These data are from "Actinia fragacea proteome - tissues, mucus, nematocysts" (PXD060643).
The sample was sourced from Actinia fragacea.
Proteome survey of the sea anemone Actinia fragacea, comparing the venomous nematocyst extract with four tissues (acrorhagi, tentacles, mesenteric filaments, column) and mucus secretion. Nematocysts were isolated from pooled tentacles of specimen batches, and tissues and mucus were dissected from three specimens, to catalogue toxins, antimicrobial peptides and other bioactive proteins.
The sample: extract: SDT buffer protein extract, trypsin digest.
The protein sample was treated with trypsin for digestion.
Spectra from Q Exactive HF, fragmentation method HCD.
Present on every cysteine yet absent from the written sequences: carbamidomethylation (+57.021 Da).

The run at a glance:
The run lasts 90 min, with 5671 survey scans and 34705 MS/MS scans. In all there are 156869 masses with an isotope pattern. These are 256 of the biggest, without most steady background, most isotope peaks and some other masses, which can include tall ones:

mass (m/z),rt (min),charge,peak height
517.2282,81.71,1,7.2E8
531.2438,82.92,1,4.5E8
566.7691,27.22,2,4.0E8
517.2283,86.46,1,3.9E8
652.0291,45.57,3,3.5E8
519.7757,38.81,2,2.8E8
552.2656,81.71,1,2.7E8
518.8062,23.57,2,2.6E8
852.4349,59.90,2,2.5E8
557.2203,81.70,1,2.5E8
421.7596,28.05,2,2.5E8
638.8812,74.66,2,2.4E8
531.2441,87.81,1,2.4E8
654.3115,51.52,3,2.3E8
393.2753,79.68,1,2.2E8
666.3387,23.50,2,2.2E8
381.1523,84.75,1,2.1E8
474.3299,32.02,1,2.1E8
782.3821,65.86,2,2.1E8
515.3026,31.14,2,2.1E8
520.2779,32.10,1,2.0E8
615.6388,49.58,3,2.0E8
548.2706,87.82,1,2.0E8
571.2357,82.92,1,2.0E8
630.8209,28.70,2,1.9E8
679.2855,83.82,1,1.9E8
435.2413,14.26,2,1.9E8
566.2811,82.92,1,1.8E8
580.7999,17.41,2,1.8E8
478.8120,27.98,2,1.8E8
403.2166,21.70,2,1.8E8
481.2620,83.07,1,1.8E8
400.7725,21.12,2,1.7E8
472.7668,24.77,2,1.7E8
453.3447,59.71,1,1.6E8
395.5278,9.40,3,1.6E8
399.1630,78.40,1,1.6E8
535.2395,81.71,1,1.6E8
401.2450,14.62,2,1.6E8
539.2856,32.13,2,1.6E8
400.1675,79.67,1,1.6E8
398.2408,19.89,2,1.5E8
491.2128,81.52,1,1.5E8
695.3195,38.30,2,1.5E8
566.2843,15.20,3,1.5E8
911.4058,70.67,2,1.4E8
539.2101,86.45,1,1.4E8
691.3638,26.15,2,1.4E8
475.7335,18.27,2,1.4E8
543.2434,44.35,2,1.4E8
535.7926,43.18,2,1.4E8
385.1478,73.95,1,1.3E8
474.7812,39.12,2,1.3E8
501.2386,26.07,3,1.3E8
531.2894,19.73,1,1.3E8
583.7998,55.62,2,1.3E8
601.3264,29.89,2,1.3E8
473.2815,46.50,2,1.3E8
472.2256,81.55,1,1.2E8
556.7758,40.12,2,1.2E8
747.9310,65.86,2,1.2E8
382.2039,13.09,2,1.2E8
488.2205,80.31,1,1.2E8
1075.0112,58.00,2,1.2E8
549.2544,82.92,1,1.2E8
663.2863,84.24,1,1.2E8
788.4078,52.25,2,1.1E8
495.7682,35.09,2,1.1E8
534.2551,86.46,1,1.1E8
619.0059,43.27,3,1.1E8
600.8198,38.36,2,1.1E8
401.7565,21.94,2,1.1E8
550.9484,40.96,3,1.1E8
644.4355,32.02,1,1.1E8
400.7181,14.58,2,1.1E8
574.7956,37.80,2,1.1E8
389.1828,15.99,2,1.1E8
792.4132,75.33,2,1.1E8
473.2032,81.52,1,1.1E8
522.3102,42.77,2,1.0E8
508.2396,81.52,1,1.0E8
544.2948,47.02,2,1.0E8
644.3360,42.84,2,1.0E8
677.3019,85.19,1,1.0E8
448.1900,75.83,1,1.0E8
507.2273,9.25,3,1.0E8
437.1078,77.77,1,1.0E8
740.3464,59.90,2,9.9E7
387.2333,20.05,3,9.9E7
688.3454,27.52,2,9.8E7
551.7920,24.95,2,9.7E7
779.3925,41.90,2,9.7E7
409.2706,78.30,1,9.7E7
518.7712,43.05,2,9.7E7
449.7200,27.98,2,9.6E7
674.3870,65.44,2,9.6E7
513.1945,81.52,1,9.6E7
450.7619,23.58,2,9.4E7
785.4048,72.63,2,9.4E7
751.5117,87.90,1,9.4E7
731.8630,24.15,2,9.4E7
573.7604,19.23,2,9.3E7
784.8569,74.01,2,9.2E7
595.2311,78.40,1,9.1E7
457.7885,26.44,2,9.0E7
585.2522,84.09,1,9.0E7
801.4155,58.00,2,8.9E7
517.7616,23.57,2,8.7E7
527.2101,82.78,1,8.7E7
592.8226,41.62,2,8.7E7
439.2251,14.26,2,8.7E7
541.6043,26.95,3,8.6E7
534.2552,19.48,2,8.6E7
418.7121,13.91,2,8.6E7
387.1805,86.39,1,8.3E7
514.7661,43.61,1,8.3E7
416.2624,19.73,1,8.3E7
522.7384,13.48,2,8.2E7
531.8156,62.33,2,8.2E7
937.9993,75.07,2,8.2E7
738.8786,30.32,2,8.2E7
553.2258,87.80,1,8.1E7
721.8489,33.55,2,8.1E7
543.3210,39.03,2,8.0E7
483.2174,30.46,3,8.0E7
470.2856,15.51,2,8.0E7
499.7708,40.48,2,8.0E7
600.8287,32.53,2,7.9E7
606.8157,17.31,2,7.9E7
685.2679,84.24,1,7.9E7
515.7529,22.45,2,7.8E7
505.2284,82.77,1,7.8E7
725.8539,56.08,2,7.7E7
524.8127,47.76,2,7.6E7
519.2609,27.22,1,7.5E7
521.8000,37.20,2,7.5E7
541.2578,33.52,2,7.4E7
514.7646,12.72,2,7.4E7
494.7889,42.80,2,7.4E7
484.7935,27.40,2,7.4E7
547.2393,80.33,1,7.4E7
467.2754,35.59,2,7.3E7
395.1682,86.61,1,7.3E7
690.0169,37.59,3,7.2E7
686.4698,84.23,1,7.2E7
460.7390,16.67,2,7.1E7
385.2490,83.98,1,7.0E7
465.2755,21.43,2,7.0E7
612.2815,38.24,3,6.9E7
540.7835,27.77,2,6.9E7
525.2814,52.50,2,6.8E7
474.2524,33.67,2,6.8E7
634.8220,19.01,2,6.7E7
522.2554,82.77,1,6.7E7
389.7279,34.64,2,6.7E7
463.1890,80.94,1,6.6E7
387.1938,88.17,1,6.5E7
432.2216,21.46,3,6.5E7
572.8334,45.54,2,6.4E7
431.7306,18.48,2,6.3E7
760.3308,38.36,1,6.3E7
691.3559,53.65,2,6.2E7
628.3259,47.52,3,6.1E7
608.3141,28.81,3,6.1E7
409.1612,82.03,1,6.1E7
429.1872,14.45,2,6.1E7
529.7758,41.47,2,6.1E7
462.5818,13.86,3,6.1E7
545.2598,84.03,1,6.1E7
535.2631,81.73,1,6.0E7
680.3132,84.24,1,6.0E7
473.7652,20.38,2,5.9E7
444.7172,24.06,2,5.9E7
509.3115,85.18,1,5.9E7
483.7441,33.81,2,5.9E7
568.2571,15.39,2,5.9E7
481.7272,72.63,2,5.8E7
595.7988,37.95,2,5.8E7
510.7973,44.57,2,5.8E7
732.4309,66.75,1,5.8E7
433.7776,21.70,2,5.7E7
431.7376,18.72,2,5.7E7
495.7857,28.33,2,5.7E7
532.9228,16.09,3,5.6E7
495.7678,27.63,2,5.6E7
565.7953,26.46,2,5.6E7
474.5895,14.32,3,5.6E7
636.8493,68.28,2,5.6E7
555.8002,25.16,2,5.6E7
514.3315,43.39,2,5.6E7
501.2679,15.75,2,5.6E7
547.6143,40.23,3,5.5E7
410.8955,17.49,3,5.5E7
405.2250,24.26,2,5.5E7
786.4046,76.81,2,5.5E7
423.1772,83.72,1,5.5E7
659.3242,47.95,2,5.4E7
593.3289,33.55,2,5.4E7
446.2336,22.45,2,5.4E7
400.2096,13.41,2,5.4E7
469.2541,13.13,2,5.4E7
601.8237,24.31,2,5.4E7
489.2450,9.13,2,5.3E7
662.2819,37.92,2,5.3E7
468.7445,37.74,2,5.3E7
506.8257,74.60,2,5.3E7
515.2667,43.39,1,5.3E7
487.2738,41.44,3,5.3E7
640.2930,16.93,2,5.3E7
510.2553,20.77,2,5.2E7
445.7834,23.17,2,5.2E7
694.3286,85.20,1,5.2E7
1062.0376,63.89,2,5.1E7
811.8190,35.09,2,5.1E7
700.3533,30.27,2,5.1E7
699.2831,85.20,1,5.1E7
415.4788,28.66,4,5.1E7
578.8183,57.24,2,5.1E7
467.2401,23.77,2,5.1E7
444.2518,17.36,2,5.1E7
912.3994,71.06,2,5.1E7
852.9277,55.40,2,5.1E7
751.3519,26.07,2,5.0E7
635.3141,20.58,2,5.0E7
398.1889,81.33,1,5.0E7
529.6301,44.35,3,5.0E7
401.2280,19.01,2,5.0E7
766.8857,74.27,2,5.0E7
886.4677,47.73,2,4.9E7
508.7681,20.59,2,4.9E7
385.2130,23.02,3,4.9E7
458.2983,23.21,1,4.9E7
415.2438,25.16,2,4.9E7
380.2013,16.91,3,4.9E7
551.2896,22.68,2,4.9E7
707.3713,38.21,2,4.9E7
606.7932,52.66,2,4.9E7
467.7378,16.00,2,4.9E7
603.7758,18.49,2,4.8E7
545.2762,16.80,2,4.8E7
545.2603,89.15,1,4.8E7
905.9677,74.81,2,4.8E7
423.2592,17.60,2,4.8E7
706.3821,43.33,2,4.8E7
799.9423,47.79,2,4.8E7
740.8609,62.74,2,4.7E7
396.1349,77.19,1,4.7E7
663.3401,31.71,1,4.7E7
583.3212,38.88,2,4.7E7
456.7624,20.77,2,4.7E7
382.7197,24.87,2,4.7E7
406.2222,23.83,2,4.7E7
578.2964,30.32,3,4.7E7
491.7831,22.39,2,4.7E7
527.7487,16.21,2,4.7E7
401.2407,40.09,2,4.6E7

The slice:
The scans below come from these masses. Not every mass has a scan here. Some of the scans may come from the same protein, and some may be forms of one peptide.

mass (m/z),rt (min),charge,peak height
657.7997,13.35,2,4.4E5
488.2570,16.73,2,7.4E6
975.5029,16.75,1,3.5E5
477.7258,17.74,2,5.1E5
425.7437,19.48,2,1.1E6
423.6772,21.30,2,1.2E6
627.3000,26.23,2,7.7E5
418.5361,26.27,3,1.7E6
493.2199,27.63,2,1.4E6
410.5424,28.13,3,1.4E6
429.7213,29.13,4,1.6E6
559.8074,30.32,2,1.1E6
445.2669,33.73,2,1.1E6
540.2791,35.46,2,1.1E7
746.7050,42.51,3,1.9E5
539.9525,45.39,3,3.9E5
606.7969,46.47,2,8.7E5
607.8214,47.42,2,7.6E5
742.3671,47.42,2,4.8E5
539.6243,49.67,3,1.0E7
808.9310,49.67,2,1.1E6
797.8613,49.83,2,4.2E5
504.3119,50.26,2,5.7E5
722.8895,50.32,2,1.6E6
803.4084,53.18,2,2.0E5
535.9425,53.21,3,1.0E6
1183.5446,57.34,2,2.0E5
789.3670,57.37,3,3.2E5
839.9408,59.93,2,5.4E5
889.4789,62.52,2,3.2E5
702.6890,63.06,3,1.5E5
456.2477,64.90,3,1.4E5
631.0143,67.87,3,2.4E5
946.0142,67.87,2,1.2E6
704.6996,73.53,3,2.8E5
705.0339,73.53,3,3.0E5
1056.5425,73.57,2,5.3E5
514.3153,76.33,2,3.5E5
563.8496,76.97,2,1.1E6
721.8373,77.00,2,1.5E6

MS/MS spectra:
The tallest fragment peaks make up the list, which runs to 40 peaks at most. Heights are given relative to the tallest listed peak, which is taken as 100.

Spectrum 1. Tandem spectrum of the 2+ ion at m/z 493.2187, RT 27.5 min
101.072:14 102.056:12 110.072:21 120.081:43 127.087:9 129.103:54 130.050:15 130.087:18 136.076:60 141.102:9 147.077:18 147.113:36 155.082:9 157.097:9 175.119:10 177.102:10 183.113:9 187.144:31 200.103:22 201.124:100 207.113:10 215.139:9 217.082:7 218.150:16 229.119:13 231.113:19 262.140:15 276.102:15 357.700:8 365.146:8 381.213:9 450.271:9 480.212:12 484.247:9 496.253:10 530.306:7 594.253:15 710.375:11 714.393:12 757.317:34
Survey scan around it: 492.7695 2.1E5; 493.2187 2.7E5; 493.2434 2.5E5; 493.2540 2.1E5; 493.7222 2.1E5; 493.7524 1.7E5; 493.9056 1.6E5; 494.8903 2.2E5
Best hit: DLYNSMDK, probability 0.90
Fragment ions:
y(1): 147.113
y(2): 262.140
y(4): 480.212
y(5): 594.253
y(6): 757.317
b(2): 229.119
y(1)-H2O: 129.103
y(1)-NH3: 130.087
a(2): 201.124
internal YNS: 365.146
immonium Y: 136.076

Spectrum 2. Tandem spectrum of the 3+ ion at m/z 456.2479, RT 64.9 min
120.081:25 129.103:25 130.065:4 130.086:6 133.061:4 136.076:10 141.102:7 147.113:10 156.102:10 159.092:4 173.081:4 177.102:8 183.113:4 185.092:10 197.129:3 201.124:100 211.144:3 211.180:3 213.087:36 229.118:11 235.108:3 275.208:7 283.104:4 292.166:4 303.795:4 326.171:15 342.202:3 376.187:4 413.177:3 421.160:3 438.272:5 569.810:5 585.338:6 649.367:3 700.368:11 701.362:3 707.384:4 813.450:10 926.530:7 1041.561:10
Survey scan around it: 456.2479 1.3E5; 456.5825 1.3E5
Best hit: DIPDIIDFYKK, probability 0.99
Fragment ions:
y(1): 147.113
y(2): 275.208
y(3): 438.272
y(4): 585.338
y(5): 700.368
y(6): 813.450
y(7): 926.530
y(8): 1041.561
y(9) 2+: 569.810
b(2): 229.118
b(3): 326.171
y(1)-H2O: 129.103
y(1)-NH3: 130.086
a(2): 201.124
internal PD-CO: 185.092
internal IP: 211.144
internal PD: 213.087
internal YK: 292.166
internal DII: 342.202
internal IDF: 376.187
immonium F: 120.081
immonium Y: 136.076

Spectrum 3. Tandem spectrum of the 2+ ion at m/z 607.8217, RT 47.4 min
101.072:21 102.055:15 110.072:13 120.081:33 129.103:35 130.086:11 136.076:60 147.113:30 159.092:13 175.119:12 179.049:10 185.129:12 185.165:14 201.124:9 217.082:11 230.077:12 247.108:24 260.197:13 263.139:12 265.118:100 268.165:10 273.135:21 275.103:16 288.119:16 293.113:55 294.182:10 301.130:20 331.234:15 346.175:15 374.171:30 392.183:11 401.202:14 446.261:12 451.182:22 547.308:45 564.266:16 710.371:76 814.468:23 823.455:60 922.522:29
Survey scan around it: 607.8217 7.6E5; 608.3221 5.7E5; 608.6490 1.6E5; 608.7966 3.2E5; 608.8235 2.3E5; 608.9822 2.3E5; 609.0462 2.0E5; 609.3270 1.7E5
Best hit: EYVLYTDAIK, probability 0.99
Fragment ions:
y(1): 147.113
y(2): 260.197
y(3): 331.234
y(4): 446.261
y(5): 547.308
y(6): 710.371
y(7): 823.455
y(8): 922.522
b(2): 293.113
b(3): 392.183
y(1)-H2O: 129.103
y(1)-NH3: 130.086
b(2)-H2O: 275.103
b(3)-H2O: 374.171
a(1): 102.055
a(2): 265.118
internal AI: 185.129
internal TD: 217.082
internal YV: 263.139
internal TDA: 288.119
internal TDAI: 401.202
internal YTDA: 451.182
immonium Y: 136.076

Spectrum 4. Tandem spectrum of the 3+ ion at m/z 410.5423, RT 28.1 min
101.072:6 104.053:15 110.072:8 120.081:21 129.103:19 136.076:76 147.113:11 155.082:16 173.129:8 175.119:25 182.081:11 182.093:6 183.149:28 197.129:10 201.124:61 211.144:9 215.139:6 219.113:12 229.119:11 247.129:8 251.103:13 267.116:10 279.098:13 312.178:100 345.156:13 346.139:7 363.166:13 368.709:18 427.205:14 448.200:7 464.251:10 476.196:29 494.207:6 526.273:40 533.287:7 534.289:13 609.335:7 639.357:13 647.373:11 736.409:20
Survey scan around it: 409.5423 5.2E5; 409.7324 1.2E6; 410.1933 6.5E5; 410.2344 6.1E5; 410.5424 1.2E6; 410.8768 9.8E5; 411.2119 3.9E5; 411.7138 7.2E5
Best hit: QAYMPIVDHR, probability 0.99
Fragment ions:
y(1): 175.119
y(2): 312.178
y(3): 427.205
y(4): 526.273
y(5): 639.357
y(6): 736.409
y(6) 2+: 368.709
b(3): 363.166
b(4): 494.207
b(2)-H2O: 182.093
b(3)-H2O: 345.156
b(3)-NH3: 346.139
b(4)-H2O: 476.196
a(1): 101.072
internal PI-CO: 183.149
internal PI: 211.144
immonium M: 104.053
immonium H: 110.072
immonium Y: 136.076

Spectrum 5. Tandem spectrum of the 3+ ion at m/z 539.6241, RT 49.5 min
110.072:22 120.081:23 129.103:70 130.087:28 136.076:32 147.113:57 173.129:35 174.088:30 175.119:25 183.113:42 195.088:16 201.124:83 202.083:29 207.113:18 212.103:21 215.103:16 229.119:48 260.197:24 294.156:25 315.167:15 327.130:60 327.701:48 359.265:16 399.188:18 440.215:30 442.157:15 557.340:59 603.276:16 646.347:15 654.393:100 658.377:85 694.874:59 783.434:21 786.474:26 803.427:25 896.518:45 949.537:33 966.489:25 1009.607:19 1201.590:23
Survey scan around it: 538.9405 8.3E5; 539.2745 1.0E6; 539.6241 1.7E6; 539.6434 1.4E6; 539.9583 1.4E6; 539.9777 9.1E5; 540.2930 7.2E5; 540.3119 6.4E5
Best hit: IDPNDLYKPSDVLK, probability 0.99
Fragment ions:
y(1): 147.113
y(2): 260.197
y(3): 359.265
y(6): 658.377
y(7): 786.474
y(8): 949.537
y(11) 2+: 646.347
y(12) 2+: 694.874
b(2): 229.119
b(4): 440.215
y(1)-H2O: 129.103
y(1)-NH3: 130.087
a(2): 201.124
internal DPN: 327.130
internal PSDV: 399.188
internal DPND: 442.157
internal PNDLY: 603.276
immonium Y: 136.076

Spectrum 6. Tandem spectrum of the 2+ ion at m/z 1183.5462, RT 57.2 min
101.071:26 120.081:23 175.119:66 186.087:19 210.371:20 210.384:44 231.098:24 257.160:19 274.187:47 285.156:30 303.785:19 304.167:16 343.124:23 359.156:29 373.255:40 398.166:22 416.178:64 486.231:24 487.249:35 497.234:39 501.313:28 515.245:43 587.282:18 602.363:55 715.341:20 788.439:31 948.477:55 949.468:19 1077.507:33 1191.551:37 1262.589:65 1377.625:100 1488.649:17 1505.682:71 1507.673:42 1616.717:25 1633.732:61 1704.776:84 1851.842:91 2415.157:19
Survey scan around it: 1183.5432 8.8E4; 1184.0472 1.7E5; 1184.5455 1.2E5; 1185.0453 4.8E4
Best hit: TEQGVFAQQDANECWTQVVR, probability 0.99
Fragment ions:
y(1): 175.119
y(2): 274.187
y(3): 373.255
y(4): 501.313
y(5): 602.363
y(6): 788.439
y(7): 948.477
y(8): 1077.507
y(9): 1191.551
y(10): 1262.589
y(11): 1377.625
y(12): 1505.682
y(13): 1633.732
y(14): 1704.776
y(15): 1851.842
b(2): 231.098
b(3): 359.156
b(4): 416.178
b(5): 515.245
y(2)-NH3: 257.160
y(12)-NH3: 1488.649
y(13)-NH3: 1616.717
b(4)-H2O: 398.166
b(5)-H2O: 497.234
b(7)-H2O: 715.341
a(5): 487.249
internal QG: 186.087
internal QGV: 285.156
internal GVF: 304.167
immonium Q: 101.071
immonium F: 120.081

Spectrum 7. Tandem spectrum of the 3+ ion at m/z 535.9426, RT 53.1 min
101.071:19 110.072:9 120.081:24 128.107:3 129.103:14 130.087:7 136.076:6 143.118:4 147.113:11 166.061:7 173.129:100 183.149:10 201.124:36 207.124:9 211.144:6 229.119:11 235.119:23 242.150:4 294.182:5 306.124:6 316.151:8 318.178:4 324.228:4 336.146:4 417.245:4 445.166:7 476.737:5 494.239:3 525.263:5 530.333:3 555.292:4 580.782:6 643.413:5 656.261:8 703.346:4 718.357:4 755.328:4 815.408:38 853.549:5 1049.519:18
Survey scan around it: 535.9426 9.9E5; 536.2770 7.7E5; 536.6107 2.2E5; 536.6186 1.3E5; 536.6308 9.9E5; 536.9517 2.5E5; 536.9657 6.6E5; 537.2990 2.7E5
Best hit: SLN(deam)LQPHPYGGFFK, probability 0.90
Fragment ions:
y(1): 147.113
y(2): 294.182
y(5): 555.292
y(6): 718.357
y(7): 815.408
y(8) 2+: 476.737
y(9): 1049.519
y(9) 2+: 525.263
y(12) 2+: 703.346
b(2): 201.124
b(3): 316.151
y(1)-H2O: 129.103
y(1)-NH3: 130.087
y(10)-NH3 2+: 580.782
a(2): 173.129
internal PH-CO: 207.124
internal LN(deam): 229.119
internal PH: 235.119
internal LQ: 242.150
immonium Q: 101.071
immonium H: 110.072
immonium F: 120.081
immonium Y: 136.076

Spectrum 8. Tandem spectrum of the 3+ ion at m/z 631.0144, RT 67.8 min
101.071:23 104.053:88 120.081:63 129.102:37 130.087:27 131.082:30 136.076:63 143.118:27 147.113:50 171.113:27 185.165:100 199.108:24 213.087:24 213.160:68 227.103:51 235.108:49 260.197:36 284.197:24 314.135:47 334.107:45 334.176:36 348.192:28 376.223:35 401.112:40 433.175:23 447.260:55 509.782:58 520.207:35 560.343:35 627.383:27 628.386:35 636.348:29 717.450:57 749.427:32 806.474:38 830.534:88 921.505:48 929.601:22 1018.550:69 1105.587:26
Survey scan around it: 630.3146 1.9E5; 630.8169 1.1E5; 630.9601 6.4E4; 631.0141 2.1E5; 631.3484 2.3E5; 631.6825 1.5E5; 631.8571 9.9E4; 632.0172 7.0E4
Best hit: IVYALPESPDGNYVLLK, probability 0.99
Fragment ions:
y(1): 147.113
y(2): 260.197
y(7): 806.474
y(8): 921.505
y(9): 1018.550
y(9) 2+: 509.782
y(10): 1105.587
b(2): 213.160
b(3): 376.223
b(4): 447.260
b(5): 560.343
y(1)-H2O: 129.102
y(1)-NH3: 130.087
a(2): 185.165
internal PE-CO: 199.108
internal PD: 213.087
internal PE: 227.103
internal YA: 235.108
internal PES: 314.135
internal VYA: 334.176
internal YAL: 348.192
immonium Y: 136.076

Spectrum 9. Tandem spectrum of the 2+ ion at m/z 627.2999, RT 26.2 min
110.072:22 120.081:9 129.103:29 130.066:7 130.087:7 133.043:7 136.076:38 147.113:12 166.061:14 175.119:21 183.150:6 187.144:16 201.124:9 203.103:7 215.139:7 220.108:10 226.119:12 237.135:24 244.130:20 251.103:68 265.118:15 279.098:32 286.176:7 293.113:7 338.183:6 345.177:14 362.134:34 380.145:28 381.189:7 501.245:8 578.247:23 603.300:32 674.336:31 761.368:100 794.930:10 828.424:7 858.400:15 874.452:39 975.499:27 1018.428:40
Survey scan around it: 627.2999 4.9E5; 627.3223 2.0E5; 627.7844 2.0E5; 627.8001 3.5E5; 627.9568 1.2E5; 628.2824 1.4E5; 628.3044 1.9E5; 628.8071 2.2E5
Best hit: DYTLSAGAHYR, probability 0.99
Fragment ions:
y(1): 175.119
y(2): 338.183
y(5): 603.300
y(6): 674.336
y(7): 761.368
y(7) 2+: 381.189
y(8): 874.452
y(9): 975.499
b(2): 279.098
b(3): 380.145
b(3)-H2O: 362.134
a(2): 251.103
internal TL-CO: 187.144
internal LS: 201.124
internal TL: 215.139
internal YT: 265.118
immonium H: 110.072
immonium Y: 136.076

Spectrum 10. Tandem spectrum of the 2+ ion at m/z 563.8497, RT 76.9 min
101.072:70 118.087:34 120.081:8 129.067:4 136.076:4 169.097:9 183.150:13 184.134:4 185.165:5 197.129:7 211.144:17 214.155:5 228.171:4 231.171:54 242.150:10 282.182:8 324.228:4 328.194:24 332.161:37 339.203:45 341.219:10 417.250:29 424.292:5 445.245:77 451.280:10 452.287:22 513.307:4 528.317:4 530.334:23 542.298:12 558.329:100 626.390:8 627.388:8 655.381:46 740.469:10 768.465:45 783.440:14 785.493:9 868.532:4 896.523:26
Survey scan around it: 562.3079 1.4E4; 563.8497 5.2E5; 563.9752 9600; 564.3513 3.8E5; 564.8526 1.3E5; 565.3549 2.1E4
Best hit: LPAYLPIQLV, probability 0.98
Fragment ions:
y(1): 118.087
y(2): 231.171
b(2): 211.144
b(3): 282.182
b(4): 445.245
b(5): 558.329
b(6): 655.381
b(7): 768.465
b(8): 896.523
y(3)-H2O: 341.219
a(2): 183.150
a(4): 417.250
a(5): 530.334
a(6): 627.388
a(7): 740.469
a(8): 868.532
internal PA: 169.097
internal IQ-CO: 214.155
internal IQ: 242.150
internal LPI: 324.228
internal PAY: 332.161
internal PIQ: 339.203
internal LPIQ: 452.287
internal PAYLP: 542.298
immonium Q: 101.072
immonium Y: 136.076

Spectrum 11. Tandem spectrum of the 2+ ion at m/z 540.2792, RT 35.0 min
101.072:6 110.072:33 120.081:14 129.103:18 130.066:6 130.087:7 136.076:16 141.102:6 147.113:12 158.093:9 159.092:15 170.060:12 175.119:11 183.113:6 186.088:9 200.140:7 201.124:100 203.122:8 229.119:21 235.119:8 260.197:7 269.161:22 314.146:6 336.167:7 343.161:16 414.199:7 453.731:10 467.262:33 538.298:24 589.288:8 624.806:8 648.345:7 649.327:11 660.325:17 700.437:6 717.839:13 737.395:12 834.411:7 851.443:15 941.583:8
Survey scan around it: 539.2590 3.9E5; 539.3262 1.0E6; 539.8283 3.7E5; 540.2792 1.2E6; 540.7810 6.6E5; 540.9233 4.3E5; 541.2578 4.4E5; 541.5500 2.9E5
Best hit: DINAQAPTHL, probability 0.99
Fragment ions:
y(2): 269.161
y(4): 467.262
y(5): 538.298
y(7): 737.395
y(8): 851.443
b(2): 229.119
b(3): 343.161
b(4): 414.199
y(6)-H2O: 648.345
y(6)-NH3: 649.327
y(8)-NH3: 834.411
a(2): 201.124
internal NA-CO: 158.093
internal NA: 186.088
internal NAQ: 314.146
internal PTH: 336.167
immonium Q: 101.072
immonium H: 110.072

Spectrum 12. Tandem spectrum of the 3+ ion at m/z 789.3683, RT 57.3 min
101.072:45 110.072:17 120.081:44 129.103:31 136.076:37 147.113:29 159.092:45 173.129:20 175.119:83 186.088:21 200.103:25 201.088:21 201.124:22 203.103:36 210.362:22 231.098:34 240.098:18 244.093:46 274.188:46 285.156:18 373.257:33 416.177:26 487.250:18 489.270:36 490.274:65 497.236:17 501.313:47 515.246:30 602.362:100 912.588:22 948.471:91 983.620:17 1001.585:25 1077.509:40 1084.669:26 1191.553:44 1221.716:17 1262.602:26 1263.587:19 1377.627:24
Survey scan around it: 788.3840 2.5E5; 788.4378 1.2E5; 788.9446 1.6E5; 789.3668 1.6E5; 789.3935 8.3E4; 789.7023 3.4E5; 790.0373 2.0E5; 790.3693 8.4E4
Same neutral mass as scan 6, at another charge and at about the same time. The peaks in common include scan 6's y(3), y(4), y(5), y(7), y(8), y(9), y(10) and y(11).
Best hit: TEQGVFAQQDANECWTQVVR, probability 0.99
Fragment ions:
y(1): 175.119
y(2): 274.188
y(3): 373.257
y(4): 501.313
y(5): 602.362
y(7): 948.471
y(8): 1077.509
y(9): 1191.553
y(10): 1262.602
y(11): 1377.627
b(2): 231.098
b(4): 416.177
b(5): 515.246
b(5)-H2O: 497.236
a(2): 203.103
a(5): 487.250
internal QG: 186.088
internal AQ: 200.103
internal QD: 244.093
internal QGV: 285.156
immonium Q: 101.072
immonium F: 120.081
immonium W: 159.092

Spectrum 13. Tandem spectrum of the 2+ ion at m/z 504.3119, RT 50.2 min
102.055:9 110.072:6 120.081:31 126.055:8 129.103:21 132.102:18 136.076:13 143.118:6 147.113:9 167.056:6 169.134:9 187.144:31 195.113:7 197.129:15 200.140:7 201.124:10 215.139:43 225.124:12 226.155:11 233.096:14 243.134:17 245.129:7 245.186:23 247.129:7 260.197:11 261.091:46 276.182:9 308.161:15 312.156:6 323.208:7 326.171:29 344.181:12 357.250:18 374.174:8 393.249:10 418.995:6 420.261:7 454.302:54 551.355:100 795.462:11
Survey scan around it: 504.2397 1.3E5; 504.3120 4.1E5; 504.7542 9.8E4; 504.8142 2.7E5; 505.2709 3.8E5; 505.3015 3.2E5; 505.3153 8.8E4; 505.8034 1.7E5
Best hit: ELTLPPPKL, probability 0.99
Fragment ions:
y(1): 132.102
y(2): 260.197
y(3): 357.250
y(4): 454.302
y(5): 551.355
y(5) 2+: 276.182
b(2): 243.134
b(3): 344.181
b(2)-H2O: 225.124
b(3)-H2O: 326.171
a(1): 102.055
a(2): 215.139
internal PP: 195.113
internal PK: 226.155
internal PPK: 323.208
internal PPPK: 420.261

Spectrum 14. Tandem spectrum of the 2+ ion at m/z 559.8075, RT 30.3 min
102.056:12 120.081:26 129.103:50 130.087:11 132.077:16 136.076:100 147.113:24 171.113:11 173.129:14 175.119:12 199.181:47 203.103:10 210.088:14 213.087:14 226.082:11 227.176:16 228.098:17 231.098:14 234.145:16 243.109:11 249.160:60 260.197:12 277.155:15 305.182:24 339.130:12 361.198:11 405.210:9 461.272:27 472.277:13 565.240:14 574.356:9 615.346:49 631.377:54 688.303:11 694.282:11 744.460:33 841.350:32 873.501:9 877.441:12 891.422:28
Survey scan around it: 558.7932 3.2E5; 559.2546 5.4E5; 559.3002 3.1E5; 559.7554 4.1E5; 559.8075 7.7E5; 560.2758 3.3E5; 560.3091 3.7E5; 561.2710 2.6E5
Best hit: GSTELGIGVASK, probability 0.99
Fragment ions:
y(1): 147.113
y(2): 234.145
y(3): 305.182
y(5): 461.272
y(6): 574.356
y(7): 631.377
y(8): 744.460
y(9): 873.501
y(1)-H2O: 129.103
y(1)-NH3: 130.087
b(3)-H2O: 228.098
immonium E: 102.056

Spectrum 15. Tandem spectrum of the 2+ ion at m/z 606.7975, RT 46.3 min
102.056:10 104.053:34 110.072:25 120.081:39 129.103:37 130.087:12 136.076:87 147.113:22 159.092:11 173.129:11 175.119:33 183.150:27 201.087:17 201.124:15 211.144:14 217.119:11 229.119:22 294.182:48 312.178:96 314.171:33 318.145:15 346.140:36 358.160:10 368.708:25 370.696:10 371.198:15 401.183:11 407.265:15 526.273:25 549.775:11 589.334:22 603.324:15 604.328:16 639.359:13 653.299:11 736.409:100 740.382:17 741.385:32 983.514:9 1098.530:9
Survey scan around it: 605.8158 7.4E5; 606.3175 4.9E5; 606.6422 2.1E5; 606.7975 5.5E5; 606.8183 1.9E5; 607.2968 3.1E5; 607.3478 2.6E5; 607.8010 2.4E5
Relative to scan 4, the neutral mass is about 17.02 Da lighter. Shared peaks include scan 4's y(1), y(2), y(4), y(5), y(6) and y(6) 2+. Moved by the same mass: scan 4's b(3) to 346.140.
Best hit: (pyro)-QAYMPIVDHR, probability 0.99
Fragment ions:
y(1): 175.119
y(2): 312.178
y(4): 526.273
y(5): 639.359
y(6): 736.409
y(6) 2+: 368.708
b(3): 346.140
a(3): 318.145
internal PI-CO: 183.150
internal PI: 211.144
immonium M: 104.053
immonium H: 110.072
immonium Y: 136.076

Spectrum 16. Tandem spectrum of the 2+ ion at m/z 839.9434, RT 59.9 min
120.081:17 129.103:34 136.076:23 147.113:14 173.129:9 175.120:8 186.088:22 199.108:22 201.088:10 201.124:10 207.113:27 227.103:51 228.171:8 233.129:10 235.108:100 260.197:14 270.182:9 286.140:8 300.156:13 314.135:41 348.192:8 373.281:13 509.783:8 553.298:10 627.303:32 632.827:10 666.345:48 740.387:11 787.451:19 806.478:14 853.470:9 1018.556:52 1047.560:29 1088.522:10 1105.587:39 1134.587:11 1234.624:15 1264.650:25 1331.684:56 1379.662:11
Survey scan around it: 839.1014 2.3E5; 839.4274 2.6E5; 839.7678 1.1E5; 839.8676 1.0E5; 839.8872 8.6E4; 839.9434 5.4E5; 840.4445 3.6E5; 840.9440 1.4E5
Against scan 8, this peptide measures about 212.15 Da lighter. Recurring here: that scan's y(1), y(2), y(7), y(9), y(9) 2+ and y(10). Moved by the same mass: that scan's b(4) to 235.108 (b(2) here), b(5) to 348.192 (b(3) here).
Best hit: YALPESPDGNYVLLK, probability 0.99
Fragment ions:
y(1): 147.113
y(2): 260.197
y(3): 373.281
y(7): 806.478
y(9): 1018.556
y(9) 2+: 509.783
y(10): 1105.587
y(10) 2+: 553.298
y(11): 1234.624
y(12): 1331.684
y(12) 2+: 666.345
b(2): 235.108
b(3): 348.192
y(1)-H2O: 129.103
a(2): 207.113
internal PE-CO: 199.108
internal PE: 227.103
internal PES: 314.135
immonium Y: 136.076

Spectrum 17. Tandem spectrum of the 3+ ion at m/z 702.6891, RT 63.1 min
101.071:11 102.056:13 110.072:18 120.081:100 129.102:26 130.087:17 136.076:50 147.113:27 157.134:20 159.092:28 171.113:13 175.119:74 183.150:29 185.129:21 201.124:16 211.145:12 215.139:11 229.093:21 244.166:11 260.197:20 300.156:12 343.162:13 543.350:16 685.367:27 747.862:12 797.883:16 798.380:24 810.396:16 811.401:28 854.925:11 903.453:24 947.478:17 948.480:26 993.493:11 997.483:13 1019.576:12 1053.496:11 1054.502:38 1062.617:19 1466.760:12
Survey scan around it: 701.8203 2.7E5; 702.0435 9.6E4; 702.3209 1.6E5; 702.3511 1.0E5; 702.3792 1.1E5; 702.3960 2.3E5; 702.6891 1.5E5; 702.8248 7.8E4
Best hit: LADPLTGMADALDKNCSALK selected as M+2, probability 0.65; else LADPLTGMADALDKN(deam)CSALK selected as M+1, probability 0.20
Fragment ions for the leading candidate:
y(1): 147.113
y(2): 260.197
y(15) 2+: 797.883
b(2): 185.129
b(3): 300.156
y(1)-H2O: 129.102
y(1)-NH3: 130.087
y(4)-NH3 2+: 201.124
a(2): 157.134
y(15) 2+ isotope: 798.380

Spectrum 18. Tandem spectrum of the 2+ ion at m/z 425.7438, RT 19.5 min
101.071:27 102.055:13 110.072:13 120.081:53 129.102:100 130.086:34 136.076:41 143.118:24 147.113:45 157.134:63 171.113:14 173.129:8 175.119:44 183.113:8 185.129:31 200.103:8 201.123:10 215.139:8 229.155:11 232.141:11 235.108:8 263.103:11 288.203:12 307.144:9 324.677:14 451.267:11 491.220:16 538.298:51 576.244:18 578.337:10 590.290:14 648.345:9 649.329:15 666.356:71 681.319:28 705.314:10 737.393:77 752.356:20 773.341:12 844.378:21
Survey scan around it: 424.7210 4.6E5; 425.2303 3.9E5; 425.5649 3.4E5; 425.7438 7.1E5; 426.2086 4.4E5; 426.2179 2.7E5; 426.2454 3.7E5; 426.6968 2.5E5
Best hit: IAQSYIR, probability 0.99
Fragment ions:
y(1): 175.119
y(2): 288.203
y(3): 451.267
y(4): 538.298
y(5): 666.356
y(6): 737.393
b(2): 185.129
y(5)-H2O: 648.345
y(5)-NH3: 649.329
y(5)-H2O 2+: 324.677
a(2): 157.134
internal AQ: 200.103
immonium Q: 101.071
immonium Y: 136.076

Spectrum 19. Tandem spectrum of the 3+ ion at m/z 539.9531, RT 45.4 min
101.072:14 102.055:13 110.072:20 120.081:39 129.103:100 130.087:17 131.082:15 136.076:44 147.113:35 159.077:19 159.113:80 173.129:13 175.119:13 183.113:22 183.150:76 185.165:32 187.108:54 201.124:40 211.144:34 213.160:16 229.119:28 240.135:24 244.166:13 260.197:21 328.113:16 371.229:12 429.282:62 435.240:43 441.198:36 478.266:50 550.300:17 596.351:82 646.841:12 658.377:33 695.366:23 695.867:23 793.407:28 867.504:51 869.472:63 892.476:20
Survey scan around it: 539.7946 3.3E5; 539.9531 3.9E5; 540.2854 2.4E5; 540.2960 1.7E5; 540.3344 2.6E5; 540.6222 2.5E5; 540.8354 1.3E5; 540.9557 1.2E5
Relative to scan 5, the neutral mass is about 0.99 Da heavier. The peaks in common include that scan's b(2), y(1), y(2) and y(6). Shifted by that mass, divided by the ion's charge: that scan's b(4) to 441.198, y(11) 2+ to 646.841, y(12) 2+ to 695.366.
Best hit: IDPN(deam)DLYKPSDVLK, probability 0.85
Fragment ions:
y(1): 147.113
y(2): 260.197
y(6): 658.377
y(11) 2+: 646.841
y(12) 2+: 695.366
b(2): 229.119
b(4): 441.198
y(1)-H2O: 129.103
y(1)-NH3: 130.087
a(2): 201.124
internal DPN(deam): 328.113
immonium Y: 136.076
y(12) 2+ isotope: 695.867

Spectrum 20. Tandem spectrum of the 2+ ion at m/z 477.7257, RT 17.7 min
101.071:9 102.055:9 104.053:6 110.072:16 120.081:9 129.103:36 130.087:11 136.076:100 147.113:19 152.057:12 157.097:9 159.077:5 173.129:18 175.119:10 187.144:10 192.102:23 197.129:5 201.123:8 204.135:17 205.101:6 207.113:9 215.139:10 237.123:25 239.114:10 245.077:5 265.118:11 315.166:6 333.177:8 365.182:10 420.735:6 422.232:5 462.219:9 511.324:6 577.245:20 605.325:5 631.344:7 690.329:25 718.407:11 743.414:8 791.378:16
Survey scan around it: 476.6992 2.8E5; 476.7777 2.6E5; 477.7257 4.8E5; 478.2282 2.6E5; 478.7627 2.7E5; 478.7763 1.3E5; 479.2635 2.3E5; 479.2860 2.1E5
Best hit: YTIDEEGK, probability 0.99
Fragment ions:
y(1): 147.113
y(2): 204.135
y(3): 333.177
y(4): 462.219
y(5): 577.245
y(6): 690.329
y(7): 791.378
b(2): 265.118
y(1)-H2O: 129.103
y(1)-NH3: 130.087
y(3)-H2O: 315.166
a(2): 237.123
internal TI-CO: 187.144
internal TI-H2O: 197.129
internal TI: 215.139
internal DE: 245.077
immonium E: 102.055
immonium Y: 136.076

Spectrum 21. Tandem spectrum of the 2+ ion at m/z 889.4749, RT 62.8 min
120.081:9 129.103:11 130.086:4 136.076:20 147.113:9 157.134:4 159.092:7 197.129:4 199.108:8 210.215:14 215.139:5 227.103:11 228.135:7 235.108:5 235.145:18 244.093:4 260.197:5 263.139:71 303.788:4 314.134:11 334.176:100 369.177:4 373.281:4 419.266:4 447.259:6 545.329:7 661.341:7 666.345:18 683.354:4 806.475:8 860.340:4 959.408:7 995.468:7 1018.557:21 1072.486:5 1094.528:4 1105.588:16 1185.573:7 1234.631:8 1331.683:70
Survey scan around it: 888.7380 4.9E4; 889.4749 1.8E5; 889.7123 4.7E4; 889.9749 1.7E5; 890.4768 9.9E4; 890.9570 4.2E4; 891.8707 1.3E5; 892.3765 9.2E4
Against scan 16, this peptide measures about 99.06 Da heavier. Shared peaks include that scan's y(2), y(3), y(7), y(9), y(10), y(11), y(12) and y(12) 2+. Moved by the same mass: that scan's b(2) to 334.176 (b(3) here), b(3) to 447.259 (b(4) here).
Best hit: VYALPESPDGNYVLLK, probability 0.99
Fragment ions:
y(1): 147.113
y(2): 260.197
y(3): 373.281
y(7): 806.475
y(9): 1018.557
y(10): 1105.588
y(11): 1234.631
y(12): 1331.683
y(12) 2+: 666.345
b(2): 263.139
b(3): 334.176
b(4): 447.259
y(1)-H2O: 129.103
y(1)-NH3: 130.086
a(2): 235.145
a(4): 419.266
internal PE-CO: 199.108
internal PE: 227.103
internal YA: 235.108
internal PES: 314.134
immonium Y: 136.076

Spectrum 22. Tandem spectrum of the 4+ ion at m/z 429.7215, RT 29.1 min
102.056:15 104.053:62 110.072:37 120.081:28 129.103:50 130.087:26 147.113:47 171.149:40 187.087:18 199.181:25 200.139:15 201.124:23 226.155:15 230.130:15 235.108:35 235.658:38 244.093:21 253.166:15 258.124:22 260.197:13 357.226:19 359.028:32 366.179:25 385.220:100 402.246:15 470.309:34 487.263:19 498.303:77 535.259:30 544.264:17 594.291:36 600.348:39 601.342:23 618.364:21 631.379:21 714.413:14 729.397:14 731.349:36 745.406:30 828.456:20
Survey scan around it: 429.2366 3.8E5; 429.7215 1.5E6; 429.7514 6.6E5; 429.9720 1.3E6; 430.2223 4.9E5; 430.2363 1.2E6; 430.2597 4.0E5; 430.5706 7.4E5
Best hit: none found

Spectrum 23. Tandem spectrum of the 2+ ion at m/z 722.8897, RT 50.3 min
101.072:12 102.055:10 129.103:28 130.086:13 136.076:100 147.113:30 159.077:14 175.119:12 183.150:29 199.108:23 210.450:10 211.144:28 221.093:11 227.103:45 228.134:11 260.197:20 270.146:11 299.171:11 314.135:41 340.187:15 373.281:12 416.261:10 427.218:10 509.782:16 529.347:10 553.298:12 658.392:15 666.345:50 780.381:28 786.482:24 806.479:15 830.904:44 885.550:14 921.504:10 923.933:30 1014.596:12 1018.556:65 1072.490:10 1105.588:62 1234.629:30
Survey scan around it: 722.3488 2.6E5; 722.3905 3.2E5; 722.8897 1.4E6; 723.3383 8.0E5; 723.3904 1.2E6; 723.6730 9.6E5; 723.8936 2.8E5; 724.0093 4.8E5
Relative to scan 16, this peptide measures about 234.11 Da lighter. Recurring here: scan 16's y(3), y(7), y(9), y(9) 2+, y(10), y(10) 2+, y(11) and y(12) 2+.
Best hit: LPESPDGNYVLLK, probability 0.99
Fragment ions:
y(1): 147.113
y(2): 260.197
y(3): 373.281
y(7): 806.479
y(8): 921.504
y(9): 1018.556
y(9) 2+: 509.782
y(10): 1105.588
y(10) 2+: 553.298
y(11): 1234.629
y(12) 2+: 666.345
b(2): 211.144
b(3): 340.187
b(4): 427.218
b(10): 1072.490
y(1)-H2O: 129.103
y(1)-NH3: 130.086
a(2): 183.150
internal PE-CO: 199.108
internal PE: 227.103
internal PES: 314.135
immonium E: 102.055
immonium Y: 136.076

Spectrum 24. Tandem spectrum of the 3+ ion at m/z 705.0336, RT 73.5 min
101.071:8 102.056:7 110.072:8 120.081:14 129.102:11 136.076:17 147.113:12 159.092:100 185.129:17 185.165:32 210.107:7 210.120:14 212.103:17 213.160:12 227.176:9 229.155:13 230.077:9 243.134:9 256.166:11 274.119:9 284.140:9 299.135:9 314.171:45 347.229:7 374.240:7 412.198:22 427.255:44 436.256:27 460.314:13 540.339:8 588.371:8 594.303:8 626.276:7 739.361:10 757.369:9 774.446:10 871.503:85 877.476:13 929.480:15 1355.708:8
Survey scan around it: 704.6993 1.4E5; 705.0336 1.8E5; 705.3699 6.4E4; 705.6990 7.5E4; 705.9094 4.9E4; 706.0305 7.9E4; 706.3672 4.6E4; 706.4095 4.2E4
Best hit: IVGGEQ(deam)ATPNSWPWQLSLK selected as M+1, probability 0.90
Fragment ions:
y(1): 147.113
y(3): 347.229
y(4): 460.314
y(5): 588.371
y(6): 774.446
y(7): 871.503
y(7) 2+: 436.256
y(11): 1355.708
b(2): 213.160
b(8): 757.369
y(1)-H2O: 129.102
y(7)-H2O 2+: 427.255
b(8)-H2O: 739.361
a(2): 185.165
internal PN: 212.103
internal SW: 274.119
internal WP: 284.140
internal PNS: 299.135
internal PWQ: 412.198
immonium Q: 101.071
immonium E: 102.056
immonium W: 159.092

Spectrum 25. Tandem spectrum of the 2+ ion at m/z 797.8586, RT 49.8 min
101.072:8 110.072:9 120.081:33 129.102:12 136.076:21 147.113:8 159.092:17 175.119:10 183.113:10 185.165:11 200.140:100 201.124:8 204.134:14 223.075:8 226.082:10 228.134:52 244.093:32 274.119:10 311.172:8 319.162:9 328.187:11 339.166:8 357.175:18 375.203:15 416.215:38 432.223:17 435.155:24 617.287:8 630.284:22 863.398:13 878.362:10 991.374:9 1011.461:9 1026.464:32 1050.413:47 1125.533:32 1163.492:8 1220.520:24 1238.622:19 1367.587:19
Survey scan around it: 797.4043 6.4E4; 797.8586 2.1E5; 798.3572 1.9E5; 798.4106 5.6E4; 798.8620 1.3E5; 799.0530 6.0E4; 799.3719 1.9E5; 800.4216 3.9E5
Best hit: NIFGIGDCTNSPN(deam)GK, probability 0.90
Fragment ions:
y(1): 147.113
y(2): 204.134
y(3): 319.162
y(4): 416.215
y(6): 617.287
y(8): 878.362
y(10): 1050.413
y(11): 1163.492
y(12): 1220.520
y(13): 1367.587
b(2): 228.134
b(3): 375.203
b(4): 432.223
y(1)-H2O: 129.102
a(2): 200.140
immonium F: 120.081

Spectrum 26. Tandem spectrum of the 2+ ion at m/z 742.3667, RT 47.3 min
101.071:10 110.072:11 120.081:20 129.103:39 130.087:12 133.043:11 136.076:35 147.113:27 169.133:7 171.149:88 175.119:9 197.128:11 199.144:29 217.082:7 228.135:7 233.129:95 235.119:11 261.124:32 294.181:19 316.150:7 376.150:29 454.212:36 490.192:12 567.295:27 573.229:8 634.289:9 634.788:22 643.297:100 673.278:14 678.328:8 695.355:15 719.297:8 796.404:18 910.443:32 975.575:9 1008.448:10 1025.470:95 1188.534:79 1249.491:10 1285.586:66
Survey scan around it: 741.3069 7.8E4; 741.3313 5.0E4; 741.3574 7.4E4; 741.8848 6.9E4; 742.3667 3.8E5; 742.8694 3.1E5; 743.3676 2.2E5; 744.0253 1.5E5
Best hit: VVPYDNTQLCFK, probability 0.99
Fragment ions:
y(1): 147.113
y(2): 294.181
y(3): 454.212
y(4): 567.295
y(5): 695.355
y(6): 796.404
y(7): 910.443
y(8): 1025.470
y(9): 1188.534
y(10): 1285.586
y(10) 2+: 643.297
b(2): 199.144
y(1)-H2O: 129.103
y(1)-NH3: 130.087
y(5)-NH3: 678.328
y(8)-NH3: 1008.448
y(10)-H2O 2+: 634.289
y(10)-NH3 2+: 634.788
a(2): 171.149
internal VP-CO: 169.133
internal VP: 197.128
internal PY-CO: 233.129
internal PY: 261.124
internal PYD: 376.150
internal PYDN: 490.192
internal PYDNTQ: 719.297
immonium Q: 101.071
immonium F: 120.081
immonium C(cam): 133.043
immonium Y: 136.076

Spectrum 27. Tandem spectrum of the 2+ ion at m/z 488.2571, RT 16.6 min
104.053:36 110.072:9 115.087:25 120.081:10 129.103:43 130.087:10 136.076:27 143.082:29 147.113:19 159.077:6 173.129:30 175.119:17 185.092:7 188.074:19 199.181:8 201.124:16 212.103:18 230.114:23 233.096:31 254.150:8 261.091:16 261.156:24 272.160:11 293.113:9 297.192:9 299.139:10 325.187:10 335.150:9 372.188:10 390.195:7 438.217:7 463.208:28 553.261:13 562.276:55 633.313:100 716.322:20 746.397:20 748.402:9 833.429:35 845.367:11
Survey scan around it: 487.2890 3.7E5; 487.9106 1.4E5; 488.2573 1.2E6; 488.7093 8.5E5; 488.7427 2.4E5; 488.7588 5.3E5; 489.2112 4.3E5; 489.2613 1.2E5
Best hit: AASLAVQCR, probability 0.99
Fragment ions:
y(1): 175.119
y(2): 335.150
y(3): 463.208
y(4): 562.276
y(5): 633.313
y(6): 746.397
y(7): 833.429
b(2): 143.082
b(3): 230.114
b(3)-H2O: 212.103
b(4)-H2O: 325.187
a(2): 115.087
internal AS: 159.077
internal SL-CO: 173.129
internal SL: 201.124
internal ASL-H2O: 254.150
internal ASL: 272.160

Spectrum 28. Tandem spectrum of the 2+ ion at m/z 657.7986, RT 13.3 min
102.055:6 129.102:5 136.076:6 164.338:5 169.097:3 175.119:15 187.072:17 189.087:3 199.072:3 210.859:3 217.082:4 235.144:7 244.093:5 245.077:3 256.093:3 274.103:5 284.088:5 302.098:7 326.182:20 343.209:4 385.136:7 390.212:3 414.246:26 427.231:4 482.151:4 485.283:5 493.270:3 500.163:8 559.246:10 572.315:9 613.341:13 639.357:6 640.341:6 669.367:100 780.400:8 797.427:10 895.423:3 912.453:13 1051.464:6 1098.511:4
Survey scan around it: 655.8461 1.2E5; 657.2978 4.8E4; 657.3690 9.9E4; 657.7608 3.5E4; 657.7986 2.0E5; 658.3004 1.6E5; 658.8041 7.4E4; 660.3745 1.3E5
Best hit: ESGEDQPSAPAAR, probability 0.99
Fragment ions:
y(1): 175.119
y(4): 414.246
y(5): 485.283
y(6): 572.315
y(7): 669.367
y(8): 797.427
y(9): 912.453
y(11): 1098.511
b(2): 217.082
b(3): 274.103
y(7)-H2O 2+: 326.182
y(8)-NH3: 780.400
y(8)-H2O 2+: 390.212
y(9)-NH3: 895.423
b(2)-H2O: 199.072
b(3)-H2O: 256.093
b(4)-H2O: 385.136
b(5)-H2O: 500.163
a(1): 102.055
a(2): 189.087
internal AP: 169.097
internal GE: 187.072
internal DQ: 244.093
internal ED: 245.077
internal GED-H2O: 284.088
internal GED: 302.098

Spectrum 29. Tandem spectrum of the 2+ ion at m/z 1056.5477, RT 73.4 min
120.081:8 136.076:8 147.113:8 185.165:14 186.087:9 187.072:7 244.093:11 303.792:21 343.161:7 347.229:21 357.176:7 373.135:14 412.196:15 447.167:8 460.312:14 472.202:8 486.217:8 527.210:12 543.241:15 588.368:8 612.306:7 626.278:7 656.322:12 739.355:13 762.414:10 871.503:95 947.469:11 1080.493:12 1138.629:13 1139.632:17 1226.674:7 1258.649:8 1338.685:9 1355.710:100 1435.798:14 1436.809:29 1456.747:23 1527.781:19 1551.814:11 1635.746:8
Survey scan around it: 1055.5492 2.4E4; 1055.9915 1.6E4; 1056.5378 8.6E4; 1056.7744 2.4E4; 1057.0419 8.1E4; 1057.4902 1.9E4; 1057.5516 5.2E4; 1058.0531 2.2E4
Best hit: IVGGEQ(deam)ATPNSWPWQLSLK, probability 0.85
Fragment ions:
y(1): 147.113
y(3): 347.229
y(4): 460.312
y(5): 588.368
y(7): 871.503
y(10): 1258.649
y(11): 1355.710
y(12): 1456.747
y(13): 1527.781
b(7): 656.322
y(11)-NH3: 1338.685
b(8)-H2O: 739.355
b(15)-NH3: 1635.746
a(2): 185.165
internal GE: 187.072
internal GGE: 244.093
internal VGGE: 343.161
internal GGEQ(deam): 373.135
internal PWQ: 412.196

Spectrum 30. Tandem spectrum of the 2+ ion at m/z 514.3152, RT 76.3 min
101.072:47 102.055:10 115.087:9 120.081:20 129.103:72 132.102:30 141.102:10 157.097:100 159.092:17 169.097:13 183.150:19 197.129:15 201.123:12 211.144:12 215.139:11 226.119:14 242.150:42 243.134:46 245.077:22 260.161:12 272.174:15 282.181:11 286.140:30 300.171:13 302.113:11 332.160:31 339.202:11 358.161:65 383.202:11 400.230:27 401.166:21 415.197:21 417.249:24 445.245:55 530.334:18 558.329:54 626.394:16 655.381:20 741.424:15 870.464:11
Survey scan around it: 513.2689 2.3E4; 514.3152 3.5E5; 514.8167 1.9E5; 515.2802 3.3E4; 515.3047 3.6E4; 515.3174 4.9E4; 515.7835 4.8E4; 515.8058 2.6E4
Against scan 10, the neutral mass is about 99.07 Da lighter. The peaks in common include that scan's b(2), b(3), b(4), b(5) and b(6). Shifted by that mass: scan 10's y(2) to 132.102 (y(1) here).
Best hit: LPAYLPIQL, probability 0.99
Fragment ions:
y(1): 132.102
y(2): 260.161
b(2): 211.144
b(3): 282.181
b(4): 445.245
b(5): 558.329
b(6): 655.381
y(2)-H2O: 242.150
y(2)-NH3: 243.134
a(2): 183.150
a(4): 417.249
a(5): 530.334
internal PAY: 332.160
internal PIQ: 339.202
immonium Q: 101.072

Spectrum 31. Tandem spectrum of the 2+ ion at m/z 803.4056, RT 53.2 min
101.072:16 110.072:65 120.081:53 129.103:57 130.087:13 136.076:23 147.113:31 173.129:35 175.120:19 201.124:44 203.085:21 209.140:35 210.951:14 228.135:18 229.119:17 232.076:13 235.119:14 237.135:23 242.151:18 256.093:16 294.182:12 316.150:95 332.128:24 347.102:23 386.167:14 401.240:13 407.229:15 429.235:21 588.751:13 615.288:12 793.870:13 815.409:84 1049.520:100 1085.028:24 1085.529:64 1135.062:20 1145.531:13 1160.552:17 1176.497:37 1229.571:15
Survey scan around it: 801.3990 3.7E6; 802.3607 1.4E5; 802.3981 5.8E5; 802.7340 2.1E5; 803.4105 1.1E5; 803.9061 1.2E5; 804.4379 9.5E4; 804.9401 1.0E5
The same neutral mass as scan 7, in a different charge state and at about the same time. Shared peaks include that scan's b(2), b(3), y(1), y(2), y(7) and y(9).
Best hit: SLN(deam)LQPHPYGGFFK, probability 0.99
Fragment ions:
y(1): 147.113
y(2): 294.182
y(7): 815.409
y(9): 1049.520
b(2): 201.124
b(3): 316.150
b(4): 429.235
y(1)-H2O: 129.103
y(1)-NH3: 130.087
y(10)-NH3: 1160.552
a(2): 173.129
a(4): 401.240
internal LN(deam): 229.119
internal PH: 235.119
internal LQ: 242.151
immonium Q: 101.072
immonium H: 110.072
immonium F: 120.081
immonium Y: 136.076

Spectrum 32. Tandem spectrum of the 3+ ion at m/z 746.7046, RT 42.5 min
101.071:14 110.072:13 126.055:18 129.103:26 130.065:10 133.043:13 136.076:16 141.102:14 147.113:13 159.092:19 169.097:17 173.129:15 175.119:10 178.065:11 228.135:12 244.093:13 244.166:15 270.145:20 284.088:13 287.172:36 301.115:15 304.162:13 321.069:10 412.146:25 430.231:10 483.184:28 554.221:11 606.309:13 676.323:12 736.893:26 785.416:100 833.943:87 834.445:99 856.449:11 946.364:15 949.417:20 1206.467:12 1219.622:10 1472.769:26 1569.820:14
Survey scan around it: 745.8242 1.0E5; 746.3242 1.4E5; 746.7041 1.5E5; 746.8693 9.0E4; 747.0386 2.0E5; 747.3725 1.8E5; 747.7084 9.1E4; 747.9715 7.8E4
Best hit: EGDQAAPPPGVSYIHITQTEK, probability 0.90
Fragment ions:
y(1): 147.113
y(5): 606.309
y(7): 856.449
y(10): 1219.622
y(13): 1472.769
y(13) 2+: 736.893
y(14): 1569.820
y(14) 2+: 785.416
y(15) 2+: 833.943
y(1)-H2O: 129.103
b(3)-H2O: 284.088
b(4)-H2O: 412.146
b(5)-H2O: 483.184
b(6)-H2O: 554.221
internal AP-CO: 141.102
internal AP: 169.097
internal DQ: 244.093
internal GDQ: 301.115
immonium Q: 101.071
immonium H: 110.072
immonium Y: 136.076
y(15) 2+ isotope: 834.445

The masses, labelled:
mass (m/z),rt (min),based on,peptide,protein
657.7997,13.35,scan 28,ESGEDQPSAPAAR,UV excision repair protein RAD23 (A0A6P8I2V1)
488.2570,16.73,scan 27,AASLAVQCR,CSC1-like protein ERD4 (A0A6P8HWT3)
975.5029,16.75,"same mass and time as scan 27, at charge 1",AASLAVQCR,CSC1-like protein ERD4 (A0A6P8HWT3)
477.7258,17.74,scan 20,YTIDEEGK,Uncharacterized protein LOC116298724 (A0A6P8IBY6)
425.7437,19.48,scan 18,IAQSYIR,CSC1-like protein ERD4 (A0A6P8HWT3)
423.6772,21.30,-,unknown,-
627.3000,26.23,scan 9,DYTLSAGAHYR,Elastase-1-like (A0A6P8I2Y9)
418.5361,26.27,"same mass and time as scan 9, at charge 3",DYTLSAGAHYR,Elastase-1-like (A0A6P8I2Y9)
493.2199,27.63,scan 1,DLYNSMDK,Ubiquitin carboxyl-terminal hydrolase (A0A6P8HA51)
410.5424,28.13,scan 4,QAYMPIVDHR,Elastase-1-like (A0A6P8I2Y9)
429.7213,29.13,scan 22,unknown,-
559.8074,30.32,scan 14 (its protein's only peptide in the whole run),GSTELGIGVASK,Uncharacterized protein LOC116296441 (A0A6P8HYA7) (rests on one peptide)
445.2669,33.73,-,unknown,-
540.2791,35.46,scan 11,DINAQAPTHL,Histidine triad nucleotide-binding protein 1-like (A0A6P8IH83)
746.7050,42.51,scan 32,EGDQAAPPPGVSYIHITQTEK,UV excision repair protein RAD23 (A0A6P8I2V1)
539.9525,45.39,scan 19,IDPN(deam)DLYKPSDVLK,Elastase-1-like (A0A6P8I2Y9)
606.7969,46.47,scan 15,(pyro)-QAYMPIVDHR,Elastase-1-like (A0A6P8I2Y9)
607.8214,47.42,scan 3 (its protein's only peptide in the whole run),EYVLYTDAIK,Sorting nexin-30-like (A0A6P8IBU1) (rests on one peptide)
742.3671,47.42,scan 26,VVPYDNTQLCFK,Adapter molecule crk-like (A0A6P8J5I7)
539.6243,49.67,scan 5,IDPNDLYKPSDVLK,Elastase-1-like (A0A6P8I2Y9)
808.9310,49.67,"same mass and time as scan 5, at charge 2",IDPNDLYKPSDVLK,Elastase-1-like (A0A6P8I2Y9)
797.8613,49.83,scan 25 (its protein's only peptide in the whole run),NIFGIGDCTNSPN(deam)GK,"Sulfide:quinone oxidoreductase, mitochondrial (A0A6P8IDV2) (rests on one peptide)"
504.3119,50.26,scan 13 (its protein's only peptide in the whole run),ELTLPPPKL,4-hydroxy-4-methyl-2-oxoglutarate aldolase (A0A6P8IA13) (rests on one peptide)
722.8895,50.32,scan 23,LPESPDGNYVLLK,Multifunctional protein ADE2-like (A0A6P8HPG3)
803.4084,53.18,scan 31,SLN(deam)LQPHPYGGFFK,Uncharacterized protein LOC116298724 (A0A6P8IBY6)
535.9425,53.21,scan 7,SLN(deam)LQPHPYGGFFK,Uncharacterized protein LOC116298724 (A0A6P8IBY6)
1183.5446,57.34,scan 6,TEQGVFAQQDANECWTQVVR,Ubiquitin carboxyl-terminal hydrolase (A0A6P8HA51)
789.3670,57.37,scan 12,TEQGVFAQQDANECWTQVVR,Ubiquitin carboxyl-terminal hydrolase (A0A6P8HA51)
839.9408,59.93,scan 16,YALPESPDGNYVLLK,Multifunctional protein ADE2-like (A0A6P8HPG3)
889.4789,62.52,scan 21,VYALPESPDGNYVLLK,Multifunctional protein ADE2-like (A0A6P8HPG3)
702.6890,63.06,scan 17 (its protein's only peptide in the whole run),LADPLTGMADALDKNCSALK selected as M+2 (uncertain),Sorting nexin-30-like (A0A6P8IBU1) (rests on one peptide)
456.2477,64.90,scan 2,DIPDIIDFYKK,Adapter molecule crk-like (A0A6P8J5I7)
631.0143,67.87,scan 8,IVYALPESPDGNYVLLK,Multifunctional protein ADE2-like (A0A6P8HPG3)
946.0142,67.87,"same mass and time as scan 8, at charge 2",IVYALPESPDGNYVLLK,Multifunctional protein ADE2-like (A0A6P8HPG3)
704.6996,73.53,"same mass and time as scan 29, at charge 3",IVGGEQ(deam)ATPNSWPWQLSLK,Elastase-1-like (A0A6P8I2Y9)
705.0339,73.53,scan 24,IVGGEQ(deam)ATPNSWPWQLSLK selected as M+1,Elastase-1-like (A0A6P8I2Y9)
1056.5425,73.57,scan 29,IVGGEQ(deam)ATPNSWPWQLSLK,Elastase-1-like (A0A6P8I2Y9)
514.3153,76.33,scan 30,LPAYLPIQL,Ubiquitin carboxyl-terminal hydrolase (A0A6P8HA51)
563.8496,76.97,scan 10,LPAYLPIQLV,Ubiquitin carboxyl-terminal hydrolase (A0A6P8HA51)
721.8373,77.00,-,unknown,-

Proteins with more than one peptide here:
- Scans 1, 6, 10, 12 and 30: 4 peptides of Ubiquitin carboxyl-terminal hydrolase (LOC116289644, A0A6P8HA51, Actinia tenebrosa). These scans cover residues 158-165, 190-209 and 314-323 of its 500 residues.
- Scans 2 and 26: 2 peptides of Adapter molecule crk-like (LOC116308625, A0A6P8J5I7, Actinia tenebrosa). These scans cover residues 74-84 and 206-217 of its 260 residues.
- Scans 3 and 17: 2 peptides of Sorting nexin-30-like (LOC116300180, A0A6P8IBU1, Actinia tenebrosa). These scans cover residues 279-298 and 314-323 of its 468 residues.
- Scans 4, 5, 9, 15, 19, 24 and 29: 4 peptides of Elastase-1-like (LOC116297737, A0A6P8I2Y9, Actinia tenebrosa). These scans cover residues 27-45, 77-87 and 155-178 of its 258 residues.
- Scans 7, 20 and 31: 2 peptides of Uncharacterized protein LOC116298724 (LOC116298724, A0A6P8IBY6, Actinia tenebrosa). These scans cover residues 8-21 and 77-84 of its 168 residues.
- Scans 8, 16, 21 and 23: 4 peptides of Multifunctional protein ADE2-like (LOC116293642, A0A6P8HPG3, Actinia tenebrosa). These scans cover residues 25-41 of its 432 residues.
- Scans 18 and 27: 2 peptides of CSC1-like protein ERD4 (LOC116293718, A0A6P8HWT3, Actinia tenebrosa). These scans cover residues 311-319 and 679-685 of its 729 residues.
- Scans 28 and 32: 2 peptides of UV excision repair protein RAD23 (LOC116298505, A0A6P8I2V1, Actinia tenebrosa). These scans cover residues 228-240 and 335-355 of its 397 residues.